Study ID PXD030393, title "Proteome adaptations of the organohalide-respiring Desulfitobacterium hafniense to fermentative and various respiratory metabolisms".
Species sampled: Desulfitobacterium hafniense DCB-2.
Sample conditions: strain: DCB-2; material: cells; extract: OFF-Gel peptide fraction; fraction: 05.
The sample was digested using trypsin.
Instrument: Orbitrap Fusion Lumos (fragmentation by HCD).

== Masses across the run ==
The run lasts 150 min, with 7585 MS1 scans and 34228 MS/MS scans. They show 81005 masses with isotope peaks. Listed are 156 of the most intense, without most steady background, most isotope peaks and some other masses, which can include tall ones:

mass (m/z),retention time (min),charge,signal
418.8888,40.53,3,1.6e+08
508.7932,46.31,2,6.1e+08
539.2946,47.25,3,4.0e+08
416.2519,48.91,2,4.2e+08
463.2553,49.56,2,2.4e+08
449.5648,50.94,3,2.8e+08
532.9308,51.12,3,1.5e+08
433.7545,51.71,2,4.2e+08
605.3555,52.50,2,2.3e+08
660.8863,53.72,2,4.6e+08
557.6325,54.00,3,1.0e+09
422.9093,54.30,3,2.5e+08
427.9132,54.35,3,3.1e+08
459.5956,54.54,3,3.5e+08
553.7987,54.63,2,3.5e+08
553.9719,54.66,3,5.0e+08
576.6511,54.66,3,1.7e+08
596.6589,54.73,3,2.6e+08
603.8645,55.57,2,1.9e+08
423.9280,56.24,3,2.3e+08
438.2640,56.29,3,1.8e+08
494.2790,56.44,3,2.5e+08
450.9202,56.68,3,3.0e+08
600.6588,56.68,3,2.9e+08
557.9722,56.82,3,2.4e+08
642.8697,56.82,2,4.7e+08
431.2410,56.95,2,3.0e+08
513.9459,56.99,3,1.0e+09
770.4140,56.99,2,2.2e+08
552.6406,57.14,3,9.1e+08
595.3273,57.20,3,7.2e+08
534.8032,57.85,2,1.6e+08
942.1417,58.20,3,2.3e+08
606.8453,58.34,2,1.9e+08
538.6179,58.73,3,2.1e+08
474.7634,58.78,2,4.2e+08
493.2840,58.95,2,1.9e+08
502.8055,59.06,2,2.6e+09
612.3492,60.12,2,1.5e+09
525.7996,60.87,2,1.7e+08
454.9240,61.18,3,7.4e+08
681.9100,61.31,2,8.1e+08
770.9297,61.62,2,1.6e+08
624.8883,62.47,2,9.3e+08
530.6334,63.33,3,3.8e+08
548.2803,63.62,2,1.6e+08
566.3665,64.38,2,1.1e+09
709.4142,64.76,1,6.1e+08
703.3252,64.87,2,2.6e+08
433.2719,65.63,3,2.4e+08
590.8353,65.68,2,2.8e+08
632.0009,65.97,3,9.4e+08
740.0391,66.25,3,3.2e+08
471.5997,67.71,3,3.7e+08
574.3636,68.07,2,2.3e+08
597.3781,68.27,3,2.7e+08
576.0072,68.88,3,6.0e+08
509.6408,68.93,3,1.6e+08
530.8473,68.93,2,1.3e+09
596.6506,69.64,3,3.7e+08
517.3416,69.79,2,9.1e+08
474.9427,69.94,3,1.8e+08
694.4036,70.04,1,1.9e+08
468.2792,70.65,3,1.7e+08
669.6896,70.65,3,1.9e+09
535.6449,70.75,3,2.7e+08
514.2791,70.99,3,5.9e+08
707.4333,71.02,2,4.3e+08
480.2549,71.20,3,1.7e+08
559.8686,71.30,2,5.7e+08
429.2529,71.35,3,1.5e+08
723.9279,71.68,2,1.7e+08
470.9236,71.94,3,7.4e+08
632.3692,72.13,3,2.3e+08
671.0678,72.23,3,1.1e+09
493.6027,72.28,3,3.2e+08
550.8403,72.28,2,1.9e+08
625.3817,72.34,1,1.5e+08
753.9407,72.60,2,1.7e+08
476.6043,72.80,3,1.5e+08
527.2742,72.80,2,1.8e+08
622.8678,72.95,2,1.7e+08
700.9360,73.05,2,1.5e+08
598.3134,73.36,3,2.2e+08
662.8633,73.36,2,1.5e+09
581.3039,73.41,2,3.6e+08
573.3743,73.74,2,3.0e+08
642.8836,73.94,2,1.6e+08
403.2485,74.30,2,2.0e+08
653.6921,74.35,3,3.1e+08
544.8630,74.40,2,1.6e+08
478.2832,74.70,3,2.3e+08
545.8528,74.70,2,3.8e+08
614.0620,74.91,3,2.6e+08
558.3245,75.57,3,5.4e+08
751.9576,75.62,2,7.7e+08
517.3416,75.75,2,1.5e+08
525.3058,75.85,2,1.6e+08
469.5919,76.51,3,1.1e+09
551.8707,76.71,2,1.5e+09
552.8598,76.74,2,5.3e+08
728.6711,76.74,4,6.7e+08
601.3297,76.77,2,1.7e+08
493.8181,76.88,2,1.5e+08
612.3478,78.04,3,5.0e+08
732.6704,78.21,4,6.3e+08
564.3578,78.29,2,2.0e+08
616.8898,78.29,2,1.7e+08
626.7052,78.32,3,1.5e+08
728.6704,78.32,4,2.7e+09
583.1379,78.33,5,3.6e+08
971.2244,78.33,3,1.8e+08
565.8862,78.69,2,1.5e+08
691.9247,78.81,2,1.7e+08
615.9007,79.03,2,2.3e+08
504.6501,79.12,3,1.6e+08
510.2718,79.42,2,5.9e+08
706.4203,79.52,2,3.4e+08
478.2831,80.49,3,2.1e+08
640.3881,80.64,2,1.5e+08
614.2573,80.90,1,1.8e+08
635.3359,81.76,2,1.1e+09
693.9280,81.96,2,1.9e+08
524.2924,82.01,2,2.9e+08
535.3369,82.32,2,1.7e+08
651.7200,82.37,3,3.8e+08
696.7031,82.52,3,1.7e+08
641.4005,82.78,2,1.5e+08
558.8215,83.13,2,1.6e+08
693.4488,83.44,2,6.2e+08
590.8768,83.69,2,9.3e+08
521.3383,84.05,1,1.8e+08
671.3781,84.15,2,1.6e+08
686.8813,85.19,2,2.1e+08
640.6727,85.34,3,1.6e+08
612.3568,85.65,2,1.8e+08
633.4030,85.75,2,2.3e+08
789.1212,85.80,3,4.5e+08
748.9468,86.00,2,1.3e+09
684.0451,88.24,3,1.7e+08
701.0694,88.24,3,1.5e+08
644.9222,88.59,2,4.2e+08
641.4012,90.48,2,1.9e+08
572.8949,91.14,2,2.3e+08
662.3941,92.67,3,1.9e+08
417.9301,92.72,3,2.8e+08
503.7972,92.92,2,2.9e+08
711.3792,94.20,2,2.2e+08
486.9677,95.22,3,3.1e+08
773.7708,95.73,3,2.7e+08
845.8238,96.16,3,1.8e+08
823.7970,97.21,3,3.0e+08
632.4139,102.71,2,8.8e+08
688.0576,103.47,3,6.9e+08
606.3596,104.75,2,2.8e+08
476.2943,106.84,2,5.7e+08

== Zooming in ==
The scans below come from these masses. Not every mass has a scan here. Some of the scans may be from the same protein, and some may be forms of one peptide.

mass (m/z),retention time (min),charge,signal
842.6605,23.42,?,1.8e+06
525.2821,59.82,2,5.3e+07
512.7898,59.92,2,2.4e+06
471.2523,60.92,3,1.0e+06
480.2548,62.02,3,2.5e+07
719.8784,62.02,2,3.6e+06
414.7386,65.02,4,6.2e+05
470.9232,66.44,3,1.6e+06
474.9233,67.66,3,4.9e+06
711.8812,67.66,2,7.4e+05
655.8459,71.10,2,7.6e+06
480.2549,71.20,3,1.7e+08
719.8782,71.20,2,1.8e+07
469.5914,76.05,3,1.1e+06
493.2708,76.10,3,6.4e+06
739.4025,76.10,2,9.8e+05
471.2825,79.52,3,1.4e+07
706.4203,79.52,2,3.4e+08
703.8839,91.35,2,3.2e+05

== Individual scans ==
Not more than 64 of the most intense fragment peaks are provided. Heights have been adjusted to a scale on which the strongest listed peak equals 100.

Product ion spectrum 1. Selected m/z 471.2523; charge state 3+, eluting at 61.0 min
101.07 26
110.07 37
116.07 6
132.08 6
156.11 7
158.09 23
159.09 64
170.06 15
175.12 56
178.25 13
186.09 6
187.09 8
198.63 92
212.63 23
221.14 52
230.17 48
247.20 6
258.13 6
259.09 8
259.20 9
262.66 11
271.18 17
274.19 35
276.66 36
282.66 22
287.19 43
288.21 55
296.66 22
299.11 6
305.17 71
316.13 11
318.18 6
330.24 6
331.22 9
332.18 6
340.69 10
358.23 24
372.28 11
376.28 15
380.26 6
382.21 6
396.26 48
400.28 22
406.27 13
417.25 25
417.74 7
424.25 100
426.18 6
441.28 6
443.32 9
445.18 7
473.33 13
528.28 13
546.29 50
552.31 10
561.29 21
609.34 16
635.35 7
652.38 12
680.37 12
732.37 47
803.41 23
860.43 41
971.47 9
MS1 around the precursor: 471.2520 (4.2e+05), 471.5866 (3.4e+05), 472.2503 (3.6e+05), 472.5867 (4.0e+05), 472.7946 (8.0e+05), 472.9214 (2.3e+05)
Call: (+229.16)-GHQGAWEELR (99%)
Interpreted peaks:
175.12	y_1
288.21	y_2
417.25	y_3
546.29	y_4
732.37	y_5
803.41	y_6
860.43	y_7
287.19	b_1
424.25	b_2
212.63	b_2^2
552.31	b_3
276.66	b_3^2
609.34	b_4
305.17	b_4^2
680.37	b_5
340.69	b_5^2
158.09	y_1-NH3
271.18	y_2-NH3
528.28	y_4-H2O
971.47	y_8-NH3
296.66	b_4-NH3^2
332.18	b_5-NH3^2
259.20	a_1
396.26	a_2
652.38	a_5
186.09	internal-QG
258.13	internal-AW
259.09	internal-EE
316.13	internal-WE
445.18	internal-WEE
101.07	immonium Q
110.07	immonium H
159.09	immonium W
230.17	tag ion

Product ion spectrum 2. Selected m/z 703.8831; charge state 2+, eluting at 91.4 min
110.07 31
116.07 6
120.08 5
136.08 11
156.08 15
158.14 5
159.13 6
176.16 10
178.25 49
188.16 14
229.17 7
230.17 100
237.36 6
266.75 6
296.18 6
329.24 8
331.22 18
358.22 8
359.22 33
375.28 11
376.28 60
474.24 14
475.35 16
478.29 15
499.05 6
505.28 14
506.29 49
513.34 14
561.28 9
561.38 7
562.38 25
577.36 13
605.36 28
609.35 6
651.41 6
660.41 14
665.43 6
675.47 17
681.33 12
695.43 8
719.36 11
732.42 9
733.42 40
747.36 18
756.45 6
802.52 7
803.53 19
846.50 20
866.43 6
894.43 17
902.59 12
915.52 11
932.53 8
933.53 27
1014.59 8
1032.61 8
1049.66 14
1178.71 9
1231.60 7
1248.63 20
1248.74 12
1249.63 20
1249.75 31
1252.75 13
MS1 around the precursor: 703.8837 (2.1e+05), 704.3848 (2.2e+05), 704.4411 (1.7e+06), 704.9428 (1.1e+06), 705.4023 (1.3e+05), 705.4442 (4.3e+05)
Call: (+229.16)-EDSWFHK(+229.16) (99%)
Interpreted peaks:
376.28	y_1
513.34	y_2
660.41	y_3
846.50	y_4
933.53	y_5
359.22	b_1
474.24	b_2
561.28	b_3
747.36	b_4
894.43	b_5
915.52	y_5-H2O
331.22	a_1
719.36	a_4
866.43	a_5
110.07	immonium H
120.08	immonium F
230.17	tag ion
Probably mixed in: (+229.16)-EFVQLSVK(+229.16)/2 at m/z 704.44, with y_2 475.35, b_2 506.29, y_3 562.38, b_3 605.36, y_4 675.47, b_4 733.42, y_5 803.53, y_6 902.59, b_7 1032.61, y_7 1049.66

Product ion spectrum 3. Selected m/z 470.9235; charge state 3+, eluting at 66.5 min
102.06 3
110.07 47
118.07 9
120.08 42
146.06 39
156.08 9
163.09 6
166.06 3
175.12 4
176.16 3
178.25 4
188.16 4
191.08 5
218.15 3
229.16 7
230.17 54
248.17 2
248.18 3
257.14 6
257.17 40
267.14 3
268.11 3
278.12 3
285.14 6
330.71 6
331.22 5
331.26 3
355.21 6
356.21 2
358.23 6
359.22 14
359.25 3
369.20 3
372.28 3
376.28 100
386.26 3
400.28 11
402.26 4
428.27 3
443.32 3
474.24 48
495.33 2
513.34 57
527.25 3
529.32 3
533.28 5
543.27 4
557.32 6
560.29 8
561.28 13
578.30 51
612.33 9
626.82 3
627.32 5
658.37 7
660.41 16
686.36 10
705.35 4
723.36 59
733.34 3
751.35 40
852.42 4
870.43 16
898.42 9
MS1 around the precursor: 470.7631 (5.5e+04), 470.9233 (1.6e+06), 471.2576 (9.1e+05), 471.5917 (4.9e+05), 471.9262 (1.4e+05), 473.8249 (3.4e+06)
Against scan 2, this peptide measures about 4.00 Da heavier. Recurring here: scan 2's b_1, b_2, b_3, y_1, y_2 and y_3. Moved by the same mass: scan 2's b_4 to 751.35, b_5 to 898.42.
Call: (+229.16)-EDSW(+3.99)FHK(+229.16) (90%)
Interpreted peaks:
376.28	y_1
513.34	y_2
257.17	y_2^2
660.41	y_3
330.71	y_3^2
359.22	b_1
474.24	b_2
561.28	b_3
751.35	b_4
898.42	b_5
359.25	y_1-NH3
495.33	y_2-H2O
543.27	b_3-H2O
733.34	b_4-H2O
331.22	a_1
533.28	a_3
723.36	a_4
870.43	a_5
257.14	internal-FH-CO
278.12	internal-SW(+3.99)
285.14	internal-FH
102.06	immonium E
110.07	immonium H
120.08	immonium F
230.17	tag ion

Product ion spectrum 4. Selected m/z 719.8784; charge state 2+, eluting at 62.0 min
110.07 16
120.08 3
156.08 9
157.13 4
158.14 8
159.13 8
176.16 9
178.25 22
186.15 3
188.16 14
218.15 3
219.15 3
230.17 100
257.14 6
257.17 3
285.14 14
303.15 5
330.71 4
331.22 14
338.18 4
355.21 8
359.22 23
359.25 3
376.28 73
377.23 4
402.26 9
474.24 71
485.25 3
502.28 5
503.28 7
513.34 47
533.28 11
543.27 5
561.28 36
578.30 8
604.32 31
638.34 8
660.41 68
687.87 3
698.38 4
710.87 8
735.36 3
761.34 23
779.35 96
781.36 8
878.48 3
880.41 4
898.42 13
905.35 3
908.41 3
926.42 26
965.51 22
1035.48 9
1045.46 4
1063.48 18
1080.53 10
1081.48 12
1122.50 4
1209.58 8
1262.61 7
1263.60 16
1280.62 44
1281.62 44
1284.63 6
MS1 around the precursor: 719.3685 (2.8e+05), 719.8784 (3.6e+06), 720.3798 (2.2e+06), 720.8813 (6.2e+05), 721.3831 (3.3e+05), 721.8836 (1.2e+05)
Relative to scan 2, this peptide measures about 31.99 Da heavier. The peaks in common include that scan's b_1, b_2, b_3, y_1, y_2 and y_3. Shifted by that mass: that scan's b_4 to 779.35, b_5 to 926.42, y_4 to 878.48, y_5 to 965.51.
Call: (+229.16)-EDSW(+31.99)FHK(+229.16) (90%)
Interpreted peaks:
376.28	y_1
513.34	y_2
660.41	y_3
878.48	y_4
965.51	y_5
1080.53	y_6
359.22	b_1
474.24	b_2
561.28	b_3
779.35	b_4
926.42	b_5
1063.48	b_6
359.25	y_1-NH3
543.27	b_3-H2O
761.34	b_4-H2O
908.41	b_5-H2O
1045.46	b_6-H2O
331.22	a_1
533.28	a_3
898.42	a_5
1035.48	a_6
710.87	p-H2O^2
257.14	internal-FH-CO
285.14	internal-FH
110.07	immonium H
120.08	immonium F
230.17	tag ion

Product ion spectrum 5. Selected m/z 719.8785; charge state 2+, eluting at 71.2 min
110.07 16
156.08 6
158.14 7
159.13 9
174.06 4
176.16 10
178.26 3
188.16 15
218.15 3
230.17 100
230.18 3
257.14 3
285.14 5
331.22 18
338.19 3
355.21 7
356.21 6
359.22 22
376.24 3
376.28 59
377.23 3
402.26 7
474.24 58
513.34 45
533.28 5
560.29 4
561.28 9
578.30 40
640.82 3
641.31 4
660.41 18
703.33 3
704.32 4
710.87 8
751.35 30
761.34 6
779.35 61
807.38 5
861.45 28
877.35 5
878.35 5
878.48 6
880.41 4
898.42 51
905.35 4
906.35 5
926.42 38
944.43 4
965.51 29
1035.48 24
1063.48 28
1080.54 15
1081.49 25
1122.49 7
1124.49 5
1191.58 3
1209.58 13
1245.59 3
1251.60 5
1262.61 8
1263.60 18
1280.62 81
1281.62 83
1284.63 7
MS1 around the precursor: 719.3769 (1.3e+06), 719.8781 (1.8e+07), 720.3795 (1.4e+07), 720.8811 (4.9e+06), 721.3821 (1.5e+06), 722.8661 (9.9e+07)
Same precursor as scan 4, but 9 min later. Shared peaks include scan 4's b_5, b_6, y_1, y_2, y_3, y_4, y_5 and y_6.
Call: (+229.16)-EDSW(+31.99)FHK(+229.16) (90%)
Interpreted peaks:
376.28	y_1
513.34	y_2
660.41	y_3
878.48	y_4
965.51	y_5
1080.54	y_6
359.22	b_1
474.24	b_2
561.28	b_3
779.35	b_4
926.42	b_5
1063.48	b_6
861.45	y_4-NH3
761.34	b_4-H2O
331.22	a_1
533.28	a_3
751.35	a_4
898.42	a_5
1035.48	a_6
710.87	p-H2O^2
257.14	internal-FH-CO
285.14	internal-FH
110.07	immonium H
230.17	tag ion

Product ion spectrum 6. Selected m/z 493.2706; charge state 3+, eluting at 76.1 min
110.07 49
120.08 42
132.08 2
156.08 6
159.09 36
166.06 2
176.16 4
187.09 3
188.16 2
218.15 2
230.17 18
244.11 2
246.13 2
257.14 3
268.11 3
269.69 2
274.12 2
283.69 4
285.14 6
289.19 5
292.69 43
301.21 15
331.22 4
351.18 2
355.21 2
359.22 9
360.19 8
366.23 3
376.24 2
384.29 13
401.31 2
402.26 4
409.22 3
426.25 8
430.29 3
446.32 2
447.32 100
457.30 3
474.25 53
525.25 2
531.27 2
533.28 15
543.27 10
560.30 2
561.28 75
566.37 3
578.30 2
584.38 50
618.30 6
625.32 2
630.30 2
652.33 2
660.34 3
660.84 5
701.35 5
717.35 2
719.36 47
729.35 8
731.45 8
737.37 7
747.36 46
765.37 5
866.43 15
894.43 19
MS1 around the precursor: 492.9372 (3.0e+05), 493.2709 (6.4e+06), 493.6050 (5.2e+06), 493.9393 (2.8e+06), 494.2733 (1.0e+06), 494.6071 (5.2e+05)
Relative to scan 2, this peptide measures about 71.04 Da heavier. The peaks in common include that scan's b_1, b_2, b_3, b_4 and b_5. Moved by the same mass: that scan's y_1 to 447.32 (y_2 here), y_2 to 584.38 (y_3 here), y_3 to 731.45 (y_4 here).
Call: (+229.16)-EDSWFHK(+229.16)A (99%)
Interpreted peaks:
447.32	y_2
584.38	y_3
292.69	y_3^2
731.45	y_4
366.23	y_4^2
560.30	y_7^2
359.22	b_1
474.25	b_2
561.28	b_3
747.36	b_4
894.43	b_5
430.29	y_2-NH3
566.37	y_3-H2O
543.27	b_3-H2O
729.35	b_4-H2O
331.22	a_1
533.28	a_3
719.36	a_4
866.43	a_5
246.13	internal-SW-CO
257.14	internal-FH-CO
274.12	internal-SW
285.14	internal-FH
110.07	immonium H
120.08	immonium F
159.09	immonium W
230.17	tag ion

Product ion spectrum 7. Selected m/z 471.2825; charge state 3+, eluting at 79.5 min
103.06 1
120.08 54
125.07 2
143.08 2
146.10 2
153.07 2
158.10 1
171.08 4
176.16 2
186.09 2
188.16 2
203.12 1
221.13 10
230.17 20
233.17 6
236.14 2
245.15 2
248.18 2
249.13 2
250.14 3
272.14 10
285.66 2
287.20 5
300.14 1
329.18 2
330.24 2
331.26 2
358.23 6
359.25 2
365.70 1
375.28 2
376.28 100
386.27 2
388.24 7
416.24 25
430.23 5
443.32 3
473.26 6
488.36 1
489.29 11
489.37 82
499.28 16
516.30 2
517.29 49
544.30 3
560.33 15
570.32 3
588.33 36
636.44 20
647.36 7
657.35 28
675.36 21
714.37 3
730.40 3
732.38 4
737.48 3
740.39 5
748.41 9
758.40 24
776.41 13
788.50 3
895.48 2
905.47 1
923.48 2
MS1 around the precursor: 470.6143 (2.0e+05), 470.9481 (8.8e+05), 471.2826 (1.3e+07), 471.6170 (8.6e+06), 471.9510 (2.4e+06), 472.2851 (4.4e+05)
Call: (+229.16)-GETASTFLK(+229.16) (99%)
Interpreted peaks:
376.28	y_1
489.37	y_2
636.44	y_3
737.48	y_4
287.20	b_1
416.24	b_2
517.29	b_3
588.33	b_4
675.36	b_5
776.41	b_6
923.48	b_7
359.25	y_1-NH3
499.28	b_3-H2O
570.32	b_4-H2O
657.35	b_5-H2O
758.40	b_6-H2O
905.47	b_7-H2O
388.24	a_2
489.29	a_3
560.33	a_4
647.36	a_5
748.41	a_6
895.48	a_7
221.13	internal-TF-CO
249.13	internal-TF
120.08	immonium F
230.17	tag ion

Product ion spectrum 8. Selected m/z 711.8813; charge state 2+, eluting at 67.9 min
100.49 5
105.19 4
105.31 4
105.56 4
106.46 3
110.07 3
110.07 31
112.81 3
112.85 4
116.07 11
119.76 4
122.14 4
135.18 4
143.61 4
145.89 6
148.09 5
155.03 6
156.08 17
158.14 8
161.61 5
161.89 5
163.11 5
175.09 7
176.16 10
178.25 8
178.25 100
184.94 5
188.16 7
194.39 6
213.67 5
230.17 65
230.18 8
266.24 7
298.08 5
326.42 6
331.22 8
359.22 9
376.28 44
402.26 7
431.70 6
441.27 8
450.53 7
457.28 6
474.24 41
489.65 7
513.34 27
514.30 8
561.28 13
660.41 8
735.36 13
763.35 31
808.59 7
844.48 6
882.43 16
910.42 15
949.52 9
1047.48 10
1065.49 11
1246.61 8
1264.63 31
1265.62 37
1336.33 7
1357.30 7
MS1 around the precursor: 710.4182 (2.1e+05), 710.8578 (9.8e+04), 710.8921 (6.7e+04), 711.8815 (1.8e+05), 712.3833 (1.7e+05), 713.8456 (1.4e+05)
Relative to scan 2, the neutral mass is about 16.00 Da heavier. Shared peaks include that scan's b_1, b_2, b_3, y_1, y_2 and y_3. Shifted by that mass: that scan's b_4 to 763.35, b_5 to 910.42, y_5 to 949.52.
Call: (+229.16)-EDSW(+15.99)FHK(+229.16) (90%)
Interpreted peaks:
376.28	y_1
513.34	y_2
660.41	y_3
949.52	y_5
359.22	b_1
474.24	b_2
561.28	b_3
763.35	b_4
910.42	b_5
1047.48	b_6
844.48	y_4-H2O
331.22	a_1
735.36	a_4
882.43	a_5
110.07	immonium H
230.17	tag ion

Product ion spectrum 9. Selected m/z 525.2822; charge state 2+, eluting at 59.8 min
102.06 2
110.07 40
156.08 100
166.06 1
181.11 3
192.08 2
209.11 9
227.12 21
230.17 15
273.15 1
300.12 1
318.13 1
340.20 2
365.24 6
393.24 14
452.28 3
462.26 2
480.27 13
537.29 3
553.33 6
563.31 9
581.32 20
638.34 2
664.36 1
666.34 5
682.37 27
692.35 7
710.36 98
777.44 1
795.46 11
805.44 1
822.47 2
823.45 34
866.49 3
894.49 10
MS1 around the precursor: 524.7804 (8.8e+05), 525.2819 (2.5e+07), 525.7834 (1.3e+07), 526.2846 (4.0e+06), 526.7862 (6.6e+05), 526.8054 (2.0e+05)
Call: (+229.16)-YSTELAH (99%)
Interpreted peaks:
156.08	y_1
227.12	y_2
340.20	y_3
393.24	b_1
480.27	b_2
581.32	b_3
710.36	b_4
823.45	b_5
894.49	b_6
209.11	y_2-H2O
462.26	b_2-H2O
563.31	b_3-H2O
692.35	b_4-H2O
805.44	b_5-H2O
365.24	a_1
452.28	a_2
553.33	a_3
682.37	a_4
795.46	a_5
866.49	a_6
300.12	internal-STE-H2O
318.13	internal-STE
102.06	immonium E
110.07	immonium H
230.17	tag ion

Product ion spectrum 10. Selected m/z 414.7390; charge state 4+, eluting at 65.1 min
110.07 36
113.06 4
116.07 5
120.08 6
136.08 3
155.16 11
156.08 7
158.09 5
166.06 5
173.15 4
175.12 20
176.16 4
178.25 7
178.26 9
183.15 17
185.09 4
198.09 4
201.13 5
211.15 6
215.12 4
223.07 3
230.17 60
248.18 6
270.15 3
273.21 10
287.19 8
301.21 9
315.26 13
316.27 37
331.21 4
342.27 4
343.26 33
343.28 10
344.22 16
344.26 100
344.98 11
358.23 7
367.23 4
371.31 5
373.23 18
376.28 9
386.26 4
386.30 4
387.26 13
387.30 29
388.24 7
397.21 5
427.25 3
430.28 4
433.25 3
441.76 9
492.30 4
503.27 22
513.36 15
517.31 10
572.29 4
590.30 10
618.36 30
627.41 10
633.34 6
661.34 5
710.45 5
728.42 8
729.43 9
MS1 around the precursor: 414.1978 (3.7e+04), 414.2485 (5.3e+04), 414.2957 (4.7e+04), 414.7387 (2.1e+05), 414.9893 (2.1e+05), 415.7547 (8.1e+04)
Call: (+229.16)-TGDSAIHPRLGFR (99%)
Interpreted peaks:
175.12	y_1
492.30	y_4
373.23	y_6^2
441.76	y_7^2
388.24	b_2
503.27	b_3
590.30	b_4
661.34	b_5
158.09	y_1-NH3
728.42	y_6-NH3
433.25	y_7-NH3^2
572.29	b_4-H2O
633.34	a_5
110.07	immonium H
120.08	immonium F
230.17	tag ion

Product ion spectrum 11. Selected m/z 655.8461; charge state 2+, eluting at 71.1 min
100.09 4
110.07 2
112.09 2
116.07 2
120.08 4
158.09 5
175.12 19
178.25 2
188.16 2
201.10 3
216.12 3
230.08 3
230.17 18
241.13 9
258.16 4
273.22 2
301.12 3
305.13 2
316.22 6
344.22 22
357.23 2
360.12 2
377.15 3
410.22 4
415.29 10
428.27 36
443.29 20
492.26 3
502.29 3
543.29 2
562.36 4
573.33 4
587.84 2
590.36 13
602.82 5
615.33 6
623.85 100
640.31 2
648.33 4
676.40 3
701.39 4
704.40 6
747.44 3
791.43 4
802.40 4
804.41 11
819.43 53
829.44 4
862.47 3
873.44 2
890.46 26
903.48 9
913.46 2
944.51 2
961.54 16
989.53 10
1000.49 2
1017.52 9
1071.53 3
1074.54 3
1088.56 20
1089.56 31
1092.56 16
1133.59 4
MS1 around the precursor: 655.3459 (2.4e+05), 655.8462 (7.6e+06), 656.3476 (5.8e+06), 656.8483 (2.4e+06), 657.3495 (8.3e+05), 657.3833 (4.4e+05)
Call: (+229.16)-NVFNDAVM(+15.99)R (99%)
Interpreted peaks:
175.12	y_1
492.26	y_4
344.22	b_1
443.29	b_2
590.36	b_3
704.40	b_4
819.43	b_5
890.46	b_6
989.53	b_7
158.09	y_1-NH3
258.16	y_2-CH4SO
305.13	y_2-NH3
357.23	y_3-CH4SO
428.27	y_4-CH4SO
543.29	y_5-CH4SO
804.41	y_7-CH4SO
903.48	y_8-CH4SO
573.33	b_3-NH3
802.40	b_5-NH3
873.44	b_6-NH3
316.22	a_1
415.29	a_2
562.36	a_3
676.40	a_4
791.43	a_5
862.47	a_6
961.54	a_7
623.85	p-CH4SO^2
301.12	internal-NDA
377.15	internal-FND
112.09	immonium R-NH3
120.08	immonium F
230.17	tag ion

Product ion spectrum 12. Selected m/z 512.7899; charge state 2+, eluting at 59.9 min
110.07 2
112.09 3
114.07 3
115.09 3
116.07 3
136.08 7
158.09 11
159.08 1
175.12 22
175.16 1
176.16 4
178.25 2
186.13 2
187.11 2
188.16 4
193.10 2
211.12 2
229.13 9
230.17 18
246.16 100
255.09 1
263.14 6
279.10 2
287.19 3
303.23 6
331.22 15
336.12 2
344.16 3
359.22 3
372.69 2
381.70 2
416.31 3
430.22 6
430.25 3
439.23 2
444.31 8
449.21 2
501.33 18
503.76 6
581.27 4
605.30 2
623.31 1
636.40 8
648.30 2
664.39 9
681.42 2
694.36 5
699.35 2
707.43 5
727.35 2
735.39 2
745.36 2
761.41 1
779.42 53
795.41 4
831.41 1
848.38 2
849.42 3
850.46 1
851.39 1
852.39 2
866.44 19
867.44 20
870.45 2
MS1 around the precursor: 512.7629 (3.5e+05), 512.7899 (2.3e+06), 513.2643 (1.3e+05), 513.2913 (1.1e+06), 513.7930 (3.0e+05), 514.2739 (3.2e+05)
Call: (+229.16)-TLGYN(+0.98)AR (99%)
Interpreted peaks:
175.12	y_1
246.16	y_2
581.27	y_5
694.36	y_6
331.22	b_1
444.31	b_2
501.33	b_3
664.39	b_4
779.42	b_5
850.46	b_6
158.09	y_1-NH3
229.13	y_2-NH3
344.16	y_3-NH3
761.41	b_5-H2O
303.23	a_1
416.31	a_2
636.40	a_4
279.10	internal-YN(+0.98)
336.12	internal-GYN(+0.98)
449.21	internal-LGYN(+0.98)
112.09	immonium R-NH3
136.08	immonium Y
230.17	tag ion

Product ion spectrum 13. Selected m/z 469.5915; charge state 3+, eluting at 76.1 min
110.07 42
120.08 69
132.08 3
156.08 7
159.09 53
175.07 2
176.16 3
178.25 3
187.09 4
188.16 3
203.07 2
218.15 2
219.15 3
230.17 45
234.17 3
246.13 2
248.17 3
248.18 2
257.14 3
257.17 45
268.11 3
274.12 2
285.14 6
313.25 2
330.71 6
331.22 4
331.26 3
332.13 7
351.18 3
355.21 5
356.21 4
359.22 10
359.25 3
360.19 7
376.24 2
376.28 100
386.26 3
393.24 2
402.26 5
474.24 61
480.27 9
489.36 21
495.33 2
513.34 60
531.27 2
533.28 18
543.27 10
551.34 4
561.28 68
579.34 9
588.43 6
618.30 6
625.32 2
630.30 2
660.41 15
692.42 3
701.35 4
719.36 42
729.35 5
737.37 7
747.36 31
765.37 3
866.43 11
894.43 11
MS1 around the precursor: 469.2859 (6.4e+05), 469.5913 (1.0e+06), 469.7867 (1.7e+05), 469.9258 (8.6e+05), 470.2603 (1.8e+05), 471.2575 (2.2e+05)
Same neutral mass as scan 2, in a different charge state, but 15 min earlier. Recurring here: scan 2's b_1, b_2, b_3, b_4, b_5, y_1, y_2 and y_3.
Call: (+229.16)-EDSWFHK(+229.16) (99%)
Interpreted peaks:
376.28	y_1
513.34	y_2
257.17	y_2^2
660.41	y_3
330.71	y_3^2
359.22	b_1
474.24	b_2
561.28	b_3
747.36	b_4
894.43	b_5
359.25	y_1-NH3
495.33	y_2-H2O
543.27	b_3-H2O
729.35	b_4-H2O
331.22	a_1
533.28	a_3
719.36	a_4
866.43	a_5
175.07	internal-DS-CO
203.07	internal-DS
246.13	internal-SW-CO
257.14	internal-FH-CO
274.12	internal-SW
285.14	internal-FH
110.07	immonium H
120.08	immonium F
159.09	immonium W
230.17	tag ion

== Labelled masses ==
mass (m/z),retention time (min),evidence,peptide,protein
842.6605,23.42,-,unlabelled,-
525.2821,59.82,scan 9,(+229.16)-YSTELAH,Glutamine synthetase catalytic region (B8G265)
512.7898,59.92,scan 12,(+229.16)-TLGYN(+0.98)AR,cprA
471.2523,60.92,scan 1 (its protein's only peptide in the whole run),(+229.16)-GHQGAWEELR,Aldo/keto reductase (B8FQC0) (rests on one peptide)
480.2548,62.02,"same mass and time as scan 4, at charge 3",(+229.16)-EDSW(+31.99)FHK(+229.16),cprA
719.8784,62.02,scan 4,(+229.16)-EDSW(+31.99)FHK(+229.16),cprA
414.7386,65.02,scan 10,(+229.16)-TGDSAIHPRLGFR,cprA
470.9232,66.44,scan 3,(+229.16)-EDSW(+3.99)FHK(+229.16),cprA
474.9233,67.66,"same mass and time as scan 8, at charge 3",(+229.16)-EDSW(+15.99)FHK(+229.16),cprA
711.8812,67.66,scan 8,(+229.16)-EDSW(+15.99)FHK(+229.16),cprA
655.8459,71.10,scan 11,(+229.16)-NVFNDAVM(+15.99)R,Glutamine synthetase catalytic region (B8G265)
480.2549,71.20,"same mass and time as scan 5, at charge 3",(+229.16)-EDSW(+31.99)FHK(+229.16),cprA
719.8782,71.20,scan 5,(+229.16)-EDSW(+31.99)FHK(+229.16),cprA
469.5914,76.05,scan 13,(+229.16)-EDSWFHK(+229.16),cprA
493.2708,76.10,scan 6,(+229.16)-EDSWFHK(+229.16)A,cprA
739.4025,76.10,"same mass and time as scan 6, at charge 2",(+229.16)-EDSWFHK(+229.16)A,cprA
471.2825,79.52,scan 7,(+229.16)-GETASTFLK(+229.16),cprA
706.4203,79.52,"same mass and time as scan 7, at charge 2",(+229.16)-GETASTFLK(+229.16),cprA
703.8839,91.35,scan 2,(+229.16)-EDSWFHK(+229.16),cprA

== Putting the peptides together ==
- Scans 2, 3, 4, 5, 6, 7, 8, 10, 12 and 13: 5 peptides of 3-chloro-4-hydroxyphenylacetate reductive dehalogenase (cprA, P81594). These scans cover residues 260-266, 292-304, 393-400 and 408-416 of its 445 residues.
- Scans 9 and 11: 2 peptides of Glutamine synthetase catalytic region (Dhaf_1327, B8G265). These scans cover residues 7-15 and 593-599 of its 697 residues.